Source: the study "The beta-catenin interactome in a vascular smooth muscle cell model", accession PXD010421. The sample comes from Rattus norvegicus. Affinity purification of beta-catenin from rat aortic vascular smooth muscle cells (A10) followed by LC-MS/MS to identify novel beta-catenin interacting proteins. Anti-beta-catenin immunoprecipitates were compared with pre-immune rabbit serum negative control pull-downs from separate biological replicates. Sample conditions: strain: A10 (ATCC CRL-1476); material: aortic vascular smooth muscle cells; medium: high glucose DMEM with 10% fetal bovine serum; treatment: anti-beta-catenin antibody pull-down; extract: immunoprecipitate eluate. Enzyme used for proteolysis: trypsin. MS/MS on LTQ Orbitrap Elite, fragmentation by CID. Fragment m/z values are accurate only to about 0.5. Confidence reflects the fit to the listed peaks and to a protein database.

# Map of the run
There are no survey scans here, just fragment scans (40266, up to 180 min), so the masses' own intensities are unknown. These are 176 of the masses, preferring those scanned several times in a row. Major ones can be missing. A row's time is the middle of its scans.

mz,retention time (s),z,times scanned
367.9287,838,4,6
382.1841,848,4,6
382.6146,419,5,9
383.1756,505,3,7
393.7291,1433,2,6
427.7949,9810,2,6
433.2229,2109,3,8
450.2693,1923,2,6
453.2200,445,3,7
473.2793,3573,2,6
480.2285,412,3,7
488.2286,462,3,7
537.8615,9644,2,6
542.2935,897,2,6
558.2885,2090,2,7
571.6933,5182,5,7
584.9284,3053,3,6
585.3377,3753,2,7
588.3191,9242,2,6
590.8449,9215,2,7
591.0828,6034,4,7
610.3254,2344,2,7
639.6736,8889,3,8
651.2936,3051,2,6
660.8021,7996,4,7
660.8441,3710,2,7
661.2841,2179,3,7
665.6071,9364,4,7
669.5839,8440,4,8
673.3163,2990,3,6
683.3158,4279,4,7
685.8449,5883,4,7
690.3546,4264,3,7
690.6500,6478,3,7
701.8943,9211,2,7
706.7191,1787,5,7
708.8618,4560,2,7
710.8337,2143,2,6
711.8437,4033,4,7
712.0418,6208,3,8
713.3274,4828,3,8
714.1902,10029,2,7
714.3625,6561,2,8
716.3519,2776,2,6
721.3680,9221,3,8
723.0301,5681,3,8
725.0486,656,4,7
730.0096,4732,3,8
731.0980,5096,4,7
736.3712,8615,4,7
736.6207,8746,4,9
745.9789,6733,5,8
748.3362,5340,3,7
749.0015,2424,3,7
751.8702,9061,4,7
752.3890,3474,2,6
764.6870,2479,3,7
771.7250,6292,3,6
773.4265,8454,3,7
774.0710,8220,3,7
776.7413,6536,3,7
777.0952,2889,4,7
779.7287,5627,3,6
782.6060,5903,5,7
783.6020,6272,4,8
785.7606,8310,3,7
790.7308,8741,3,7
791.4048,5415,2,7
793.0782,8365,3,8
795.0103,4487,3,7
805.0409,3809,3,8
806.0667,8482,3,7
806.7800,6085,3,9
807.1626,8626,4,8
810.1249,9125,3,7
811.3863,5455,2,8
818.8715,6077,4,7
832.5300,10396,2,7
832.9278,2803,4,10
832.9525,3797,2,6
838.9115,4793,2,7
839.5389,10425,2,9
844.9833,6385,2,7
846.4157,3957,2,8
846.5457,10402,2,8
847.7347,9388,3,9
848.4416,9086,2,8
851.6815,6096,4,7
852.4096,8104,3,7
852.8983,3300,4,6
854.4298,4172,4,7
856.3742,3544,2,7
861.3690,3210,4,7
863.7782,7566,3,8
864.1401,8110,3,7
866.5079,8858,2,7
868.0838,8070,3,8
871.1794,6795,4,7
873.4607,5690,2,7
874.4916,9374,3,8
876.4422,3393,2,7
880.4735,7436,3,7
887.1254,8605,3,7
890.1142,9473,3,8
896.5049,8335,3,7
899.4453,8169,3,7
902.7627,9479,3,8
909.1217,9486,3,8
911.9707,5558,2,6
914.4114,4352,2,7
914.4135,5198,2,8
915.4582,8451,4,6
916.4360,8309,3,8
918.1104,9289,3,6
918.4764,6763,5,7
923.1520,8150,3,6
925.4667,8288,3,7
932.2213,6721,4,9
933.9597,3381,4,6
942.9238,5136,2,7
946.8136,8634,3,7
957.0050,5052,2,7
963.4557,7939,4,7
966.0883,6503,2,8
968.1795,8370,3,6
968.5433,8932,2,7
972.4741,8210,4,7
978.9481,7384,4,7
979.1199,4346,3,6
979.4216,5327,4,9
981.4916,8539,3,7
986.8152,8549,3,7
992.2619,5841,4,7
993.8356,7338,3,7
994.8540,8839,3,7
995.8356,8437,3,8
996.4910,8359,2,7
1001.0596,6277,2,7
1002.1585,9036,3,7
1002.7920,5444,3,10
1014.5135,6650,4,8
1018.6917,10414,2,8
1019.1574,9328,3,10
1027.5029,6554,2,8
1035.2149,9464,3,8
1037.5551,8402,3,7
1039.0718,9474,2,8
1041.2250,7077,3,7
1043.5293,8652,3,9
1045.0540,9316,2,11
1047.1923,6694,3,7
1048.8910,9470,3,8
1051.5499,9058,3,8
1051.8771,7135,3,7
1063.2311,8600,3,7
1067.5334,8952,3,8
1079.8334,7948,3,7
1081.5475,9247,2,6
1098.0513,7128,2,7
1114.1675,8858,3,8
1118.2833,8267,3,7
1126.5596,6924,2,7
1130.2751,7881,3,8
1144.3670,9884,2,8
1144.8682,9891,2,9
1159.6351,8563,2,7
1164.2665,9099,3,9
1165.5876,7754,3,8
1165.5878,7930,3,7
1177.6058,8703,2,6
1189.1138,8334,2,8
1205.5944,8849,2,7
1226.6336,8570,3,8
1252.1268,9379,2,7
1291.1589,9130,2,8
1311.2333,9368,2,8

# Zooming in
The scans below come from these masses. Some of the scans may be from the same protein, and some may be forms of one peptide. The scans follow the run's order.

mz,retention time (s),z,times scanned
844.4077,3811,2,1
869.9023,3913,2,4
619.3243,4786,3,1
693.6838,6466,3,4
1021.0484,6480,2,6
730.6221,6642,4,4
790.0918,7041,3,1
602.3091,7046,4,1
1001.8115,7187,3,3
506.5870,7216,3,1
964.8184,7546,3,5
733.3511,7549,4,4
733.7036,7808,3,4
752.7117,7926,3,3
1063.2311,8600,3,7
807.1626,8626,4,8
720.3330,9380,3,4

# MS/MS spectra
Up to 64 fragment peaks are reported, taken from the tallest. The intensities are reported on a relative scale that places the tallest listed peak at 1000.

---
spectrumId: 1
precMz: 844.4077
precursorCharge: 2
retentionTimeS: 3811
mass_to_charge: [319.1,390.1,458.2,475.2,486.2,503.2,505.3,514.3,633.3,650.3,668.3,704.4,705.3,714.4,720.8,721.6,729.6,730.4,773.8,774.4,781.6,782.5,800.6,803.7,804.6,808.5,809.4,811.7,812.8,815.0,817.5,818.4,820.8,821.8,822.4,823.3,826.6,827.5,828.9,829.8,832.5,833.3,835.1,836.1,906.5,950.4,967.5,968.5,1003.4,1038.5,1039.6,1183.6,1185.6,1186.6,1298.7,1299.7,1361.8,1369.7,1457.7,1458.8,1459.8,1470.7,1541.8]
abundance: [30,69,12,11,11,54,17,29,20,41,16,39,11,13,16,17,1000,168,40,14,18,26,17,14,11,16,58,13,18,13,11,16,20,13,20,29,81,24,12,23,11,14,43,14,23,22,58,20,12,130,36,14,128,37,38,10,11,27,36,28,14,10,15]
Peptide matches:
1. (cam)-FNALFAQGNYSEAAK [0.70]
Protein: Clathrin heavy chain 1 (Cltc, P11442), if the peptide is right
Assignments:
319.1 → b2
390.1 → b3
503.2 → b4
505.3 → y5
633.3 → b5-NH3
704.4 → b6-NH3
705.3 → b6-NH3 13C
782.5 → y7
906.5 → b8
950.4 → y9-NH3
967.5 → y9
968.5 → y9 13C
1038.5 → y10
1039.6 → y10 13C
1183.6 → b10
1185.6 → y11
1186.6 → y11 13C
1298.7 → y12
1299.7 → y12 13C
1369.7 → y13
1470.7 → b13
1541.8 → b14

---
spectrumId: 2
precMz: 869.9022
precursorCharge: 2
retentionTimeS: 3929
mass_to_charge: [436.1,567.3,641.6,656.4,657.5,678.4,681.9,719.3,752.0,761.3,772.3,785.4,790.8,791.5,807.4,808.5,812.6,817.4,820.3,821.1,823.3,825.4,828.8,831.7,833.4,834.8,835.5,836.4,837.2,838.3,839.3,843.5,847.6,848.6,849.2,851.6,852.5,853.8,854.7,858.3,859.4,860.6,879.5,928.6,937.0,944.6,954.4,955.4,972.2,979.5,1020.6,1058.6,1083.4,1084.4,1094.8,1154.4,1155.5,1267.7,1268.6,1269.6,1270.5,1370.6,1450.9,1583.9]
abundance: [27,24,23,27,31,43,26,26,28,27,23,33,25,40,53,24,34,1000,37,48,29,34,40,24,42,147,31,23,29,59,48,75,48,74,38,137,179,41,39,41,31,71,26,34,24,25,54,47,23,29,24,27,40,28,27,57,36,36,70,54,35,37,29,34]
Peptide matches:
1. (cam)-TPLSEAEFEEIM(ox)NR [0.40]
Protein: Cleavage and polyadenylation specificity factor subunit 6 (Cpsf6, A6IGS9), if the peptide is right
Assignments:
436.1 → y3
567.3 → b5-H2O
656.4 → b6
678.4 → y5
785.4 → b7
807.4 → y6
808.5 → y6 13C
954.4 → y7
1083.4 → y8
1084.4 → y8 13C
1154.4 → y9
1155.5 → y9 13C
1370.6 → y11

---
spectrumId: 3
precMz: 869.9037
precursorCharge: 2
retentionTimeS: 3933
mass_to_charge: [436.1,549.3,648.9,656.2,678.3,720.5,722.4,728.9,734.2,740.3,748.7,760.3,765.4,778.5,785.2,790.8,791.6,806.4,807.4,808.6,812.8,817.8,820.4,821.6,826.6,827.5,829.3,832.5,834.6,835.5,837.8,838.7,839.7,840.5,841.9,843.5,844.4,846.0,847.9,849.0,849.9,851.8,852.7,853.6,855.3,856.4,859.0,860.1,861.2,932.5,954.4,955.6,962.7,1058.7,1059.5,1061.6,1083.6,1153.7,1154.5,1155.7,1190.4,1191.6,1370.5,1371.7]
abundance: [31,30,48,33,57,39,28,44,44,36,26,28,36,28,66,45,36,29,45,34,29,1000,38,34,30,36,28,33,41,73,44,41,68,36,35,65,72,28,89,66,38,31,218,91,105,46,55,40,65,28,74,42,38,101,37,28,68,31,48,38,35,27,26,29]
Peptide matches:
1. (cam)-TPLSEAEFEEIM(ox)NR [0.40]
Protein: Cleavage and polyadenylation specificity factor subunit 6 (Cpsf6, A6IGS9), if the peptide is right
Assignments:
436.1 → y3
549.3 → y4
678.3 → y5
807.4 → y6
932.5 → b8
954.4 → y7
955.6 → y7 13C
1061.6 → b9
1083.6 → y8
1154.5 → y9
1155.7 → y9 13C
1190.4 → b10
1191.6 → b10 13C
1370.5 → y11

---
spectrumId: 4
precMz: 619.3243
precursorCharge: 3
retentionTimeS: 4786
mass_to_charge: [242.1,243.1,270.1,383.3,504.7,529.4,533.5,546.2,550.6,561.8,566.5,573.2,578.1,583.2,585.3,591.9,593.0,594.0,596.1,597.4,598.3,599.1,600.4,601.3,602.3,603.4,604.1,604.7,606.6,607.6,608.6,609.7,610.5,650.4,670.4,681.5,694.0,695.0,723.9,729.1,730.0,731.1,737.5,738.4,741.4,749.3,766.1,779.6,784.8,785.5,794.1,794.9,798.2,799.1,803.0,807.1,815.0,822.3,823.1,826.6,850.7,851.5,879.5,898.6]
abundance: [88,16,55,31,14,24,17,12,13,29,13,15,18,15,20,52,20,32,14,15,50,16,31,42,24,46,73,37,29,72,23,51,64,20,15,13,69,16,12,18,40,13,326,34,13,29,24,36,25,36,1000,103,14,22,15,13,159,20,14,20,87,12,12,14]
Peptide matches:
1. (cam)-VLISSLQDC(cam)LHGIESK [0.80]
Protein: Cleavage and polyadenylation specificity factor subunit 6 (Cpsf6, A6IGS9), if the peptide is right
Assignments:
242.1 → a2
270.1 → b2
383.3 → b3
694.0 → y12(2+)
737.5 → y13(2+)
794.1 → y14(2+)
850.7 → y15(2+)

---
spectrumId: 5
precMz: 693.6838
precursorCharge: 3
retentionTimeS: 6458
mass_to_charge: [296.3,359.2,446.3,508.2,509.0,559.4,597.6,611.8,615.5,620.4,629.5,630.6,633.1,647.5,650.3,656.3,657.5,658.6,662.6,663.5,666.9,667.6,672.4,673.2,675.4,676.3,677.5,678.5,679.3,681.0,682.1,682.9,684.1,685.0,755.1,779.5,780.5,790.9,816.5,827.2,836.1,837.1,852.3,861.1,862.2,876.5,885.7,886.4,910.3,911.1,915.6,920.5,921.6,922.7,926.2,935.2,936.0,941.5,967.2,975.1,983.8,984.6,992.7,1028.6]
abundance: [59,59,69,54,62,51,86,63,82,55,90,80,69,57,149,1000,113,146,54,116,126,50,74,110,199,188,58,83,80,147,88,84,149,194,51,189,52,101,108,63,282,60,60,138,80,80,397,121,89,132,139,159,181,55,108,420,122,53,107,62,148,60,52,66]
Peptide matches:
1. LPVVIGGLLDVDC(cam)SEDVIK with a calcium ion in place of two protons (+37.947 Da); the site is not settled [0.40]
Protein: Clathrin heavy chain 1 (Cltc, P11442), if the peptide is right
Assignments:
359.2 → y3
779.5 → y14(2+)
836.1 → y15(2+)
861.1 → b16(2+)
885.7 → y16(2+)
910.3 → b17(2+)
935.2 → y17(2+)
967.2 → b18(2+)
983.8 → y18(2+)

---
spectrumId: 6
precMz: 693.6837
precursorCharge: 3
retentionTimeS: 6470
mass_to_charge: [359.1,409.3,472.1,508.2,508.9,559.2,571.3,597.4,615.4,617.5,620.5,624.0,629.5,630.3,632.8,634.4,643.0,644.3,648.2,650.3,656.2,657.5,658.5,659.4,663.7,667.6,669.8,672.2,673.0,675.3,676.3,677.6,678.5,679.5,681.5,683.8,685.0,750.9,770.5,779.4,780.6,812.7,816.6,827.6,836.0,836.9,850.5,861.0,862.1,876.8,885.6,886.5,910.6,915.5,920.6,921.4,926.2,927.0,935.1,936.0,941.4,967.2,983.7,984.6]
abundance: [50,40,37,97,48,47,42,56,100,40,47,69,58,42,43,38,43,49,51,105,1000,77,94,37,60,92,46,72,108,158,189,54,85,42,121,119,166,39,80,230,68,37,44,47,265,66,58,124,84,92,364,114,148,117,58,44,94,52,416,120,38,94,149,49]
Peptide matches:
1. LPVVIGGLLDVDC(cam)SEDVIK, carrying a calcium ion in place of two protons (+37.947 Da) at an undetermined site [0.90]
Protein: Clathrin heavy chain 1 (Cltc, P11442)
Assignments:
359.1 → y3
409.3 → b4
508.2 → b10(2+)
615.4 → b12(2+)
750.9 → y13(2+)
770.5 → y14-H2O(2+)
779.4 → y14(2+)
836.0 → y15(2+)
850.5 → y7
861.0 → b16(2+)
885.6 → y16(2+)
910.6 → b17(2+)
926.2 → y17-H2O(2+)
935.1 → y17(2+)
967.2 → b18(2+)
983.7 → y18(2+)

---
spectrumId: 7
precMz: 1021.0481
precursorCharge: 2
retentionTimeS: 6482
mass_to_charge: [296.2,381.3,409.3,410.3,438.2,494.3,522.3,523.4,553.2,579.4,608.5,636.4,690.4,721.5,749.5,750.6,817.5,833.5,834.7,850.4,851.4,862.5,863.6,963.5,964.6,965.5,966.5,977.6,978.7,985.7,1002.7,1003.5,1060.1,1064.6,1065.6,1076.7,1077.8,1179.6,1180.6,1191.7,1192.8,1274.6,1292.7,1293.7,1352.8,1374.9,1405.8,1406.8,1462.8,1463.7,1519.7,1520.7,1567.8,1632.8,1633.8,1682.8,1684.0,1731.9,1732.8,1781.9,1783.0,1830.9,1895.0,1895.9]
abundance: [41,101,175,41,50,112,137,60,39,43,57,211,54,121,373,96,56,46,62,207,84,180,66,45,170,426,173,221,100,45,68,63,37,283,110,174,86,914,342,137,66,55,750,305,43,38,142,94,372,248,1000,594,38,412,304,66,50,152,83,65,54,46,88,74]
Against scan 6, the neutral mass is about 37.95 Da lighter. Shared peaks include scan 6's b4 and y7. Shifted by that mass, divided by the ion's charge: that scan's y18(2+) to 964.6.
Peptide matches:
1. LPVVIGGLLDVDC(cam)SEDVIK [0.99]
Protein: Clathrin heavy chain 1 (Cltc, P11442)
Assignments:
381.3 → a4
409.3 → b4
410.3 → b4 13C
494.3 → a5
522.3 → b5
523.4 → b5 13C
579.4 → b6
608.5 → a7
636.4 → b7
690.4 → y6
721.5 → a8
749.5 → b8
750.6 → b8 13C
833.5 → y7-NH3
834.7 → a9
850.4 → y7
851.4 → y7 13C
862.5 → b9
863.6 → b9 13C
964.6 → y18(2+)
965.5 → y8
966.5 → y8 13C
977.6 → b10
978.7 → b10 13C
1064.6 → y9
1065.6 → y9 13C
1076.7 → b11
1077.8 → b11 13C
1179.6 → y10
1180.6 → y10 13C
1191.7 → b12
1192.8 → b12 13C
1274.6 → y11-H2O
1292.7 → y11
1293.7 → y11 13C
1405.8 → y12
1406.8 → y12 13C
1462.8 → y13
1463.7 → y13 13C
1519.7 → y14
1520.7 → y14 13C
1567.8 → b15
1632.8 → y15
1633.8 → y15 13C
1682.8 → b16
1684.0 → b16 13C
1731.9 → y16
1732.8 → y16 13C
1781.9 → b17
1783.0 → b17 13C
1830.9 → y17
1895.0 → b18
1895.9 → b18 13C

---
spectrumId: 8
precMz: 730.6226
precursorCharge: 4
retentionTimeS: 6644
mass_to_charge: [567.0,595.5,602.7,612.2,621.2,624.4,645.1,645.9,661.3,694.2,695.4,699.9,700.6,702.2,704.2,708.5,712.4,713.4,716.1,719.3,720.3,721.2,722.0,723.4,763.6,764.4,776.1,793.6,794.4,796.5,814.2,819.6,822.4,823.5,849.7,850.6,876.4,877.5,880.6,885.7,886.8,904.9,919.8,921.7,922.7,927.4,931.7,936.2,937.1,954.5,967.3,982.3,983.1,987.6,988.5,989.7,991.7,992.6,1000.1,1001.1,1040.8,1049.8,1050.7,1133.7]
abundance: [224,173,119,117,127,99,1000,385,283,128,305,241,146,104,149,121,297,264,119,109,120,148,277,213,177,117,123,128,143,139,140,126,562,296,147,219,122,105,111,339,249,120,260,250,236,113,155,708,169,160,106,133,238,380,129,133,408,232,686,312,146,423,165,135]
Peptide matches:
1. RPLIDQVVQTALSETQDPEEVSVTVK, carrying a potassium ion in place of a proton (+37.956 Da) at an undetermined site [0.40]
Protein: Clathrin heavy chain 1 (Cltc, P11442), if the peptide is right
Assignments:
595.5 → b5
723.4 → b6
793.6 → y14(2+)
822.4 → b7
823.5 → b7 13C
885.7 → y16(2+)
921.7 → b8
936.2 → y17(2+)
967.3 → b17(2+)
987.6 → y9
988.5 → y9 13C
1000.1 → y18(2+)
1049.8 → y19(2+) or b9

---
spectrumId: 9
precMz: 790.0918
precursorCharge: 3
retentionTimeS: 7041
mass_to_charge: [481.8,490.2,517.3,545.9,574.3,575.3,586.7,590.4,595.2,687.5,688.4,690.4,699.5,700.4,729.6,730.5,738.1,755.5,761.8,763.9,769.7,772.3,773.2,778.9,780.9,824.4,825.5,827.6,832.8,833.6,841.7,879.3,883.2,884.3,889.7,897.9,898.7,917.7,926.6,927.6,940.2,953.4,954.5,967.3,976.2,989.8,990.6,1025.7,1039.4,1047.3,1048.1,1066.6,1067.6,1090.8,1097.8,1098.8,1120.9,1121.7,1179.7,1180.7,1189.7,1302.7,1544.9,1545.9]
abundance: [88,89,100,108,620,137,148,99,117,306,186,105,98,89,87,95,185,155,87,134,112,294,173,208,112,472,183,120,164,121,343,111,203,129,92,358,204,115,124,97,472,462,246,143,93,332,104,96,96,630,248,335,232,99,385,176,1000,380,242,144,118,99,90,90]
Peptide matches:
1. KFDVNTSAVQVLIEHIGNLDR [0.99]
Protein: Clathrin heavy chain 1 (Cltc, P11442)
Assignments:
481.8 → b9(2+)
490.2 → b4
517.3 → y4
545.9 → b10(2+)
574.3 → y5
575.3 → y5 13C
590.4 → y10(2+)
595.2 → b11(2+)
687.5 → y6
699.5 → b13-H2O(2+)
763.9 → b14-H2O(2+)
824.4 → y7
825.5 → y7 13C
832.8 → y15(2+) or b15-H2O(2+)
841.7 → b15(2+)
883.2 → y16(2+)
897.9 → b16(2+)
917.7 → b17-H2O(2+)
926.6 → b17(2+)
940.2 → y17(2+)
953.4 → y8
954.5 → y8 13C
989.8 → y18(2+)
1047.3 → y19(2+)
1066.6 → y9
1067.6 → y9 13C
1097.8 → b20(2+)
1120.9 → y20(2+)
1179.7 → y10
1180.7 → y10 13C
1189.7 → b11
1302.7 → b12
1544.9 → b14
1545.9 → b14 13C

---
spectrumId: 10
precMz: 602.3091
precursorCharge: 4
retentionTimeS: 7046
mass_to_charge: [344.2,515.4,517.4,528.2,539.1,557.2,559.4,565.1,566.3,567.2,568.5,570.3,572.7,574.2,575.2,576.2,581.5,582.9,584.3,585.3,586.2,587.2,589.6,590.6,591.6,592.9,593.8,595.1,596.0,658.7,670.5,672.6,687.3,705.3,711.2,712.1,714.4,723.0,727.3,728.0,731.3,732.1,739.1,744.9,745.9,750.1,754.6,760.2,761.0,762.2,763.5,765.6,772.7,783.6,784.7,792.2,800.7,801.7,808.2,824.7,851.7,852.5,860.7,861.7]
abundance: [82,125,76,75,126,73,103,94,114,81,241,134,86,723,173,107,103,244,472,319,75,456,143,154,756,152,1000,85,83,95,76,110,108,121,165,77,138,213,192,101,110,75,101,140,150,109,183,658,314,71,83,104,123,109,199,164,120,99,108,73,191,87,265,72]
Relative to scan 9, this peptide measures about 37.95 Da heavier. The peaks in common include that scan's y4, y5, y6 and y7. Moved by the same mass, divided by the ion's charge: that scan's b15(2+) to 860.7.
Peptide matches:
1. KFDVNTSAVQVLIEHIGNLDR and a potassium ion in place of a proton (+37.956 Da), position not fixed by the fragments [0.90]
Protein: Clathrin heavy chain 1 (Cltc, P11442)
Assignments:
517.4 → y4
557.2 → y5-NH3
574.2 → y5
575.2 → y5 13C
670.5 → y6-NH3
687.3 → y6
705.3 → b6
723.0 → y12(2+)
760.2 → y20(3+)
772.7 → y13(2+)
792.2 → b14(2+) or b7
808.2 → y14(2+)
824.7 → y7
851.7 → y15(2+) or b15-H2O(2+)
860.7 → b15(2+)

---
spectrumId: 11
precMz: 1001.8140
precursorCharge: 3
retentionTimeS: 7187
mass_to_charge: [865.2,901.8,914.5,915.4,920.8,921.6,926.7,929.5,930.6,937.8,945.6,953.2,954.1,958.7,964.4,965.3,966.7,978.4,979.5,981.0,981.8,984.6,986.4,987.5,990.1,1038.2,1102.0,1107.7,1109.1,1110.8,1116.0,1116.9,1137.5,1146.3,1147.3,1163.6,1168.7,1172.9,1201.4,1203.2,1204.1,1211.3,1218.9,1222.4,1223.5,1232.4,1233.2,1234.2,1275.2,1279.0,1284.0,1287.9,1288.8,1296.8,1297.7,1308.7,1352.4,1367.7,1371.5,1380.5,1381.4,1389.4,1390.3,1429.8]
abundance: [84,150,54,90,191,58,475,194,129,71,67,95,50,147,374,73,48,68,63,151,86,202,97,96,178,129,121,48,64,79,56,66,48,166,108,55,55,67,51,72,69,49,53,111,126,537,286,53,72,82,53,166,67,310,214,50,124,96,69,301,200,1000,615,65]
Peptide matches:
1. ILGQEGDASYLASEISTWDGVIVTPSEK plus a potassium ion in place of a proton (+37.956 Da), site not determined [0.35]
Protein: Interleukin enhancer-binding factor 2 (Ilf2, Q7TP98), if the peptide is right
Assignments:
929.5 → y9
930.6 → y9 13C
1038.2 → b19(2+)
1110.8 → y20(2+)
1146.3 → y21(2+)
1222.4 → b23(2+)
1232.4 → y23(2+)
1296.8 → y24(2+)
1389.4 → y26(2+)

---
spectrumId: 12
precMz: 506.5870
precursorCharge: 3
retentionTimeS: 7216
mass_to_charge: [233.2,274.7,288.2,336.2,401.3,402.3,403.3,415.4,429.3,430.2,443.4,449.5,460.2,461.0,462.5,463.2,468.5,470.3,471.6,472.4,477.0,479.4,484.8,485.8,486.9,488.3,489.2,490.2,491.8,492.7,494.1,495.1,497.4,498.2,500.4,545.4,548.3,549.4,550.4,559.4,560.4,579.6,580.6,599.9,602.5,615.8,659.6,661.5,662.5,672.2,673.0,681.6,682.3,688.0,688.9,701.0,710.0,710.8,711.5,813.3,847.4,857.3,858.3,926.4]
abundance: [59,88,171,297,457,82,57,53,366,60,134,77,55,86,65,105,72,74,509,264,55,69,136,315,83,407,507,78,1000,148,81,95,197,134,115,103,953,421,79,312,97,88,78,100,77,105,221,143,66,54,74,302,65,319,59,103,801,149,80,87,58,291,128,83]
Peptide matches:
1. VGYTPDWIFLLR and a calcium ion in place of two protons (+37.947 Da), position not fixed by the fragments [0.90]
Protein: Clathrin heavy chain 1 (Cltc, P11442)
Assignments:
274.7 → y4(2+)
288.2 → y2
336.2 → b6(2+)
401.3 → y3
402.3 → y3 13C
429.3 → b7(2+)
485.8 → b8(2+)
548.3 → y4
559.4 → b9(2+)
599.9 → y9(2+)
615.8 → b10(2+)
661.5 → y5
662.5 → y5 13C
681.6 → y10(2+)
701.0 → y11-H2O(2+)
710.0 → y11(2+)
847.4 → y6
857.3 → b7
858.3 → b7 13C

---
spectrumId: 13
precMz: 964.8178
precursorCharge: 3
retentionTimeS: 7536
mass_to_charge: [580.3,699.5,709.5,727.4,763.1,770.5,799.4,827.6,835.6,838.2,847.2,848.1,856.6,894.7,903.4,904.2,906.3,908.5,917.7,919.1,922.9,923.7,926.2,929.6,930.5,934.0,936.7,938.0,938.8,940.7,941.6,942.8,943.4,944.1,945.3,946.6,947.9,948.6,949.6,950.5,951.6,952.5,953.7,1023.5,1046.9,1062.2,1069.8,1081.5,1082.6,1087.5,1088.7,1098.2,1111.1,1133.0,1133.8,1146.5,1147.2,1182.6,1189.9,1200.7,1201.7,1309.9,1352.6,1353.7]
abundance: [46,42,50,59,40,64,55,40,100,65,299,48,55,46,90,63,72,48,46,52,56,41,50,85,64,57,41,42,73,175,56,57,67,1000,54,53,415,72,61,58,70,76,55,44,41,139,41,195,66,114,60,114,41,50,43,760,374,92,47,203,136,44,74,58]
Peptide matches:
1. C(cam)LQILAAGLFLPGSVGITDPC(cam)ESGNFR [0.99]
Protein: Interleukin enhancer-binding factor 2 (Ilf2, Q7TP98)
Assignments:
580.3 → y5
699.5 → b6
709.5 → y6
770.5 → b7
827.6 → b8
847.2 → y16(2+) or b17-H2O(2+)
903.4 → y17(2+)
940.7 → b9
941.6 → b9 13C
1062.2 → y20(2+)
1081.5 → y9
1082.6 → y9 13C
1087.5 → b10
1088.7 → b10 13C
1182.6 → y10
1200.7 → b11 or b23(2+)
1352.6 → y12
1353.7 → y12 13C

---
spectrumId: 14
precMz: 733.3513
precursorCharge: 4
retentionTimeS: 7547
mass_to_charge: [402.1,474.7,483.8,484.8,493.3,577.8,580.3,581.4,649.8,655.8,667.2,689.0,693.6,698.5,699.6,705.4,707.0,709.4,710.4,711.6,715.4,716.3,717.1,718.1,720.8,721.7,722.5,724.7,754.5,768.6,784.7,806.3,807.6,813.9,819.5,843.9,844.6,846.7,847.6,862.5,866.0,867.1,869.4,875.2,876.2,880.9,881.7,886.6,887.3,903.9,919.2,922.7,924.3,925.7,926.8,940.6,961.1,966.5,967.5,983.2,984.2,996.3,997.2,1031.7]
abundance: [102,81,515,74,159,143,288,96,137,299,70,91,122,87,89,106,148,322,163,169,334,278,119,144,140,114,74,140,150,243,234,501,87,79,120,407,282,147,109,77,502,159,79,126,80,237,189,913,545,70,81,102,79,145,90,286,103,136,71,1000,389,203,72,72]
Peptide matches:
1. C(cam)LQILAAGLFLPGSVGITDPC(cam)ESGNFR with a calcium ion in place of two protons (+37.947 Da); the site is not settled [0.40]
Protein: Interleukin enhancer-binding factor 2 (Ilf2, Q7TP98), if the peptide is right
Assignments:
402.1 → b3
483.8 → y8(2+)
493.3 → y4
580.3 → y5
581.4 → y5 13C
667.2 → y11(2+)
699.6 → b6
709.4 → y6
710.4 → y6 13C
866.0 → y16(2+)
869.4 → y7
922.7 → y17(2+)
940.6 → b9
966.5 → y8
967.5 → y8 13C
983.2 → b19(2+)
996.3 → y18(2+)
1031.7 → b20(2+)

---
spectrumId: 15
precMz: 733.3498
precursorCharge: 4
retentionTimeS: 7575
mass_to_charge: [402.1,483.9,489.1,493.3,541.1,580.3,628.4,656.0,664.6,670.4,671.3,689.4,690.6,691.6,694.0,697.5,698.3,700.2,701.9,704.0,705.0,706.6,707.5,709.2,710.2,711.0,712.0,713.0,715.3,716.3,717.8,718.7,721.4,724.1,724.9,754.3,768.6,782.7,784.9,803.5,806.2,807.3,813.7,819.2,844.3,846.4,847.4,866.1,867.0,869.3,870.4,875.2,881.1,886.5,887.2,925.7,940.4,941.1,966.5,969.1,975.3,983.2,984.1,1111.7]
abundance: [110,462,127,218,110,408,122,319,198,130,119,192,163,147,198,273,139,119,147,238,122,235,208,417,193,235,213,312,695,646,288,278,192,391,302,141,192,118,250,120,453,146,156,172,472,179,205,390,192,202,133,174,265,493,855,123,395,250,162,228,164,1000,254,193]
Peptide matches:
1. C(cam)LQILAAGLFLPGSVGITDPC(cam)ESGNFR with a calcium ion in place of two protons (+37.947 Da); the site is not settled [0.40]
Protein: Interleukin enhancer-binding factor 2 (Ilf2, Q7TP98), if the peptide is right
Assignments:
402.1 → b3
483.9 → y8(2+)
493.3 → y4
580.3 → y5
628.4 → b5
709.2 → y6
710.2 → y6 13C
721.4 → b14(2+)
866.1 → y16(2+)
869.3 → y7
870.4 → y7 13C
940.4 → b9
966.5 → y8
983.2 → b19(2+)
1111.7 → b21(2+)

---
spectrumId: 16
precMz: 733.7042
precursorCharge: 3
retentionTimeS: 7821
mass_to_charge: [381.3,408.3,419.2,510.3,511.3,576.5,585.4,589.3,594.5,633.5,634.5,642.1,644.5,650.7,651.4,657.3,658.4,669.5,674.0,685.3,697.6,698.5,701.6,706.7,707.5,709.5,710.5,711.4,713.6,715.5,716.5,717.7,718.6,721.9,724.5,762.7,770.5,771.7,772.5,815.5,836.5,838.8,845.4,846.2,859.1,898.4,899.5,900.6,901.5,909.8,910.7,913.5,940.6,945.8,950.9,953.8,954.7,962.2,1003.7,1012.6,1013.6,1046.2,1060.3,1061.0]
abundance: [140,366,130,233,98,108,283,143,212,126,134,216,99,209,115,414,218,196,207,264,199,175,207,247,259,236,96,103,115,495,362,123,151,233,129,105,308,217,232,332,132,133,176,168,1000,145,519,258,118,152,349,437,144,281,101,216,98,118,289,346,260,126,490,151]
Peptide matches:
1. YHEQLSTQSLIELFESFK [0.99]
Protein: Clathrin heavy chain 1 (Cltc, P11442)
Assignments:
381.3 → y3
510.3 → y4
511.3 → y4 13C
594.5 → b10(2+)
657.3 → y5
658.4 → y5 13C
715.5 → b12(2+)
770.5 → y6
845.4 → b14(2+)
899.5 → y7
900.6 → y7 13C
1012.6 → y8
1013.6 → y8 13C

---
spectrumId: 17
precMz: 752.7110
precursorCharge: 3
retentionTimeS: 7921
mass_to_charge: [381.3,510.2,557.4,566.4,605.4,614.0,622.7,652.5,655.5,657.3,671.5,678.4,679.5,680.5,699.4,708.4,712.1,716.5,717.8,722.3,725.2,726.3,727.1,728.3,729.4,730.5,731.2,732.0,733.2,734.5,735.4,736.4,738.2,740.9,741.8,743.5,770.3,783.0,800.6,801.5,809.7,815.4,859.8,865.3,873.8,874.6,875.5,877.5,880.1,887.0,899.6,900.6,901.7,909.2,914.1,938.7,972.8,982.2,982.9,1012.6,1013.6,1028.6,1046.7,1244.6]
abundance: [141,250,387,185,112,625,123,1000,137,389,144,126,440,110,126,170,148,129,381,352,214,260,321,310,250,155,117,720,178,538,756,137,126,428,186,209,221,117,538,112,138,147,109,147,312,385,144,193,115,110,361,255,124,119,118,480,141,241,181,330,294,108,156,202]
Peptide matches: unassigned

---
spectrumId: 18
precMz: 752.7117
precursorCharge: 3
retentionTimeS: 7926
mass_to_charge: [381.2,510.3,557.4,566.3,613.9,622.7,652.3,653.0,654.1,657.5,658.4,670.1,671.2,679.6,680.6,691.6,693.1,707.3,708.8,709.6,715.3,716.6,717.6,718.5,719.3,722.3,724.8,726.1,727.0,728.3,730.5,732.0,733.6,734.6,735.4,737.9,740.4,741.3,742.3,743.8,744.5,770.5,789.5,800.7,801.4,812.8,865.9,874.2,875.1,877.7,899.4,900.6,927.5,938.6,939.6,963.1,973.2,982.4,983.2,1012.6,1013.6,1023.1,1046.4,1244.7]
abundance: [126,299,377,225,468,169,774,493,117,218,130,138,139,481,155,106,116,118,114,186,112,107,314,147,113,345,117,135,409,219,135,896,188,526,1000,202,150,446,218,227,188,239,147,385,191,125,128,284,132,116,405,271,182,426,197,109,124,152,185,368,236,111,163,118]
Peptide matches:
1. (cam)-YHEQLSTQSLIELFESFK [0.45]
2. YH(cam)EQLSTQSLIELFESFK [0.20]
3. YHE(cam)QLSTQSLIELFESFK [0.05]
Protein: Clathrin heavy chain 1 (Cltc, P11442), if the peptide is right
Assignments (first sequence):
381.2 → y3
510.3 → y4
557.4 → b9-H2O(2+)
566.3 → b9(2+)
613.9 → b10-H2O(2+)
657.5 → y5
679.6 → b11(2+)
728.3 → b5
770.5 → y6
800.7 → b13(2+)
874.2 → b14(2+)
899.4 → y7
900.6 → y7 13C
938.6 → b15(2+)
973.2 → b16-H2O(2+)
1012.6 → y8
1013.6 → y8 13C
1244.7 → b10

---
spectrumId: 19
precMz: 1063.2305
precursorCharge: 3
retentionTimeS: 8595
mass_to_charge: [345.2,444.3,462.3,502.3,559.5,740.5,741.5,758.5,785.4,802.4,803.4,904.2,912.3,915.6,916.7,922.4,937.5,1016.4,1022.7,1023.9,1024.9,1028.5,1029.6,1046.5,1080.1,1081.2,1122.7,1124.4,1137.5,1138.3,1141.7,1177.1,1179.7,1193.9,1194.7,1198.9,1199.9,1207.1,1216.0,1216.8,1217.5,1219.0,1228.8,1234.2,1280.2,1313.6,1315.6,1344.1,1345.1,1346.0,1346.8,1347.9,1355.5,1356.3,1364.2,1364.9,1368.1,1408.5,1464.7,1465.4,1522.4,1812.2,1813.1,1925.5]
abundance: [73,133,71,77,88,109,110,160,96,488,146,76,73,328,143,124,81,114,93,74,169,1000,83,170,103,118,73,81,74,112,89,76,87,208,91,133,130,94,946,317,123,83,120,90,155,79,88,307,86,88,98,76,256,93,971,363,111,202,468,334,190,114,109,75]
Peptide matches:
1. FQSVPAQPGQTSPLLQYFGILLDQGQLNK [0.90]
Protein: Clathrin heavy chain 1 (Cltc, P11442)
Assignments:
345.2 → b3-H2O
444.3 → b4-H2O
462.3 → b4
502.3 → y4
559.5 → y5 or b5
740.5 → b7-H2O
741.5 → b7-NH3
758.5 → b7
785.4 → y7-NH3
802.4 → y7
803.4 → y7 13C
915.6 → y8
916.7 → y8 13C
922.4 → b17(2+)
1022.7 → b10-H2O
1028.5 → y9
1029.6 → y9 13C
1137.5 → b21(2+)
1141.7 → y10 or b11
1193.9 → b22(2+)
1198.9 → y11
1216.0 → y22(2+)
1228.8 → b12
1280.2 → y23(2+)
1315.6 → y24(2+) or b24(2+)
1344.1 → b25(2+)
1346.0 → y12
1364.2 → y25(2+)
1464.7 → b27(2+)

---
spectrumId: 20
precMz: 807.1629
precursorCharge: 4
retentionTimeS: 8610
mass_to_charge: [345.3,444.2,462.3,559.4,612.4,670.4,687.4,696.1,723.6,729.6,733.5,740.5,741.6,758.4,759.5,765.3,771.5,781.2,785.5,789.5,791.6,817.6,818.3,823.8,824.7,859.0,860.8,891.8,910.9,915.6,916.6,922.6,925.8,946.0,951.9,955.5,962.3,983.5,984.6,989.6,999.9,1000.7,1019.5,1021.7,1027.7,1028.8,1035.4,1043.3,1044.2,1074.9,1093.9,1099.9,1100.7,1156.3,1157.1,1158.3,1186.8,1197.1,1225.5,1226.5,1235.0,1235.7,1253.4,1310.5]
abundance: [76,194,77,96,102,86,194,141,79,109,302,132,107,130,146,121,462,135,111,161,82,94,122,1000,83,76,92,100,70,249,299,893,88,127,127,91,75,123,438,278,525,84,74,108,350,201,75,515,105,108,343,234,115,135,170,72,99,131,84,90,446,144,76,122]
Peptide matches: unidentified

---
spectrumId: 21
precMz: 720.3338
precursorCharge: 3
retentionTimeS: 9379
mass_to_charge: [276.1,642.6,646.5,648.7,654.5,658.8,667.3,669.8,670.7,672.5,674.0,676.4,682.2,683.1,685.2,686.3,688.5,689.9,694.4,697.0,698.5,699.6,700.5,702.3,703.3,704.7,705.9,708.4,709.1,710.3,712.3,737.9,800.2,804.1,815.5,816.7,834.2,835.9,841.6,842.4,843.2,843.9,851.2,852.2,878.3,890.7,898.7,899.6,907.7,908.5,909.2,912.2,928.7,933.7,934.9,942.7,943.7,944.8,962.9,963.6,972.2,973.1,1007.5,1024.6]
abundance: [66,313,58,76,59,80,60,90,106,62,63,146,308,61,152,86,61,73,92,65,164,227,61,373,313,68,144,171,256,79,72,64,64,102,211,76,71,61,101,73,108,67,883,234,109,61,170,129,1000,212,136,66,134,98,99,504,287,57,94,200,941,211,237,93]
Peptide matches:
1. DTELAEELLQWFLQEEK with a calcium ion in place of two protons (+37.947 Da) (unlocalised) [0.90]
Protein: Clathrin heavy chain 1 (Cltc, P11442)
Assignments:
276.1 → y2
646.5 → y5
667.3 → y10(2+)
815.5 → y12(2+)
851.2 → y13(2+)
878.3 → b14(2+)
907.7 → y14(2+)
933.7 → b15-H2O(2+)
942.7 → b15(2+)
972.2 → y15(2+)

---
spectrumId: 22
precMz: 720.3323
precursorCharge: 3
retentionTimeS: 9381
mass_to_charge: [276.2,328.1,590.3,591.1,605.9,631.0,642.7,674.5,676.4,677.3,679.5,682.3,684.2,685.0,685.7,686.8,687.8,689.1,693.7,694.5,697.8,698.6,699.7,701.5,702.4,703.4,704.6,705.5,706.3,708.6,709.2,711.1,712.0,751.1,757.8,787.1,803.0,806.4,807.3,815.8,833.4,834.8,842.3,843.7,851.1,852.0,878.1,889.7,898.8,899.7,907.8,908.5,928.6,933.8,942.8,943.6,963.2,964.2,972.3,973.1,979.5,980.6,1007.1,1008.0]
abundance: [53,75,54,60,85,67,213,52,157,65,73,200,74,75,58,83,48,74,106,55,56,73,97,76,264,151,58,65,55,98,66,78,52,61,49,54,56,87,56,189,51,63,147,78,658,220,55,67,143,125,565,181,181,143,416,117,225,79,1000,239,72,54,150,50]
Peptide matches: unidentified

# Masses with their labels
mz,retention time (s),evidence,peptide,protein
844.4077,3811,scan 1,(cam)-FNALFAQGNYSEAAK (uncertain),"Cltc, if the peptide is right"
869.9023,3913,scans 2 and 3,(cam)-TPLSEAEFEEIM(ox)NR (only a guess),"Cpsf6, if the peptide is right"
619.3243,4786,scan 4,(cam)-VLISSLQDC(cam)LHGIESK (uncertain),"Cpsf6, if the peptide is right"
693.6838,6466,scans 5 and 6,LPVVIGGLLDVDC(cam)SEDVIK with a calcium ion in place of two protons (+37.947 Da) (unlocalised),Cltc
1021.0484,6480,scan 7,LPVVIGGLLDVDC(cam)SEDVIK,Cltc
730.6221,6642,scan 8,"RPLIDQVVQTALSETQDPEEVSVTVK and a potassium ion in place of a proton (+37.956 Da), position not fixed by the fragments (only a guess)","Cltc, if the peptide is right"
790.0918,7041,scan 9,KFDVNTSAVQVLIEHIGNLDR,Cltc
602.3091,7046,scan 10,KFDVNTSAVQVLIEHIGNLDR with a potassium ion in place of a proton (+37.956 Da); the site is not settled,Cltc
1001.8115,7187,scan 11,ILGQEGDASYLASEISTWDGVIVTPSEK + a potassium ion in place of a proton (+37.956 Da) (site open) (only a guess),"Ilf2, if the peptide is right"
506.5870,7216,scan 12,"VGYTPDWIFLLR plus a calcium ion in place of two protons (+37.947 Da), site not determined",Cltc
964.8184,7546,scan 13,C(cam)LQILAAGLFLPGSVGITDPC(cam)ESGNFR,Ilf2
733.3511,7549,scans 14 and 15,C(cam)LQILAAGLFLPGSVGITDPC(cam)ESGNFR with a calcium ion in place of two protons (+37.947 Da); the site is not settled (only a guess),"Ilf2, if the peptide is right"
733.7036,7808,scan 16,YHEQLSTQSLIELFESFK,Cltc
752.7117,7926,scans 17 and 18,(cam)-YHEQLSTQSLIELFESFK (only a guess),"Cltc, if the peptide is right"
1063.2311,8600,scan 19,FQSVPAQPGQTSPLLQYFGILLDQGQLNK,Cltc
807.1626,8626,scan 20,not assigned,-
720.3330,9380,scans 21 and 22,"DTELAEELLQWFLQEEK and a calcium ion in place of two protons (+37.947 Da), position not fixed by the fragments",Cltc

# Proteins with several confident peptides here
- Scans 6, 7, 9, 10, 12, 16, 19 and 21: 6 peptides of Clathrin heavy chain 1 (Cltc, P11442). These scans cover residues 401-429, 508-519, 689-706, 812-830, 1074-1094 and 1546-1562 of its 1675 residues. Scans 1, 5, 8 and 18 may belong here too.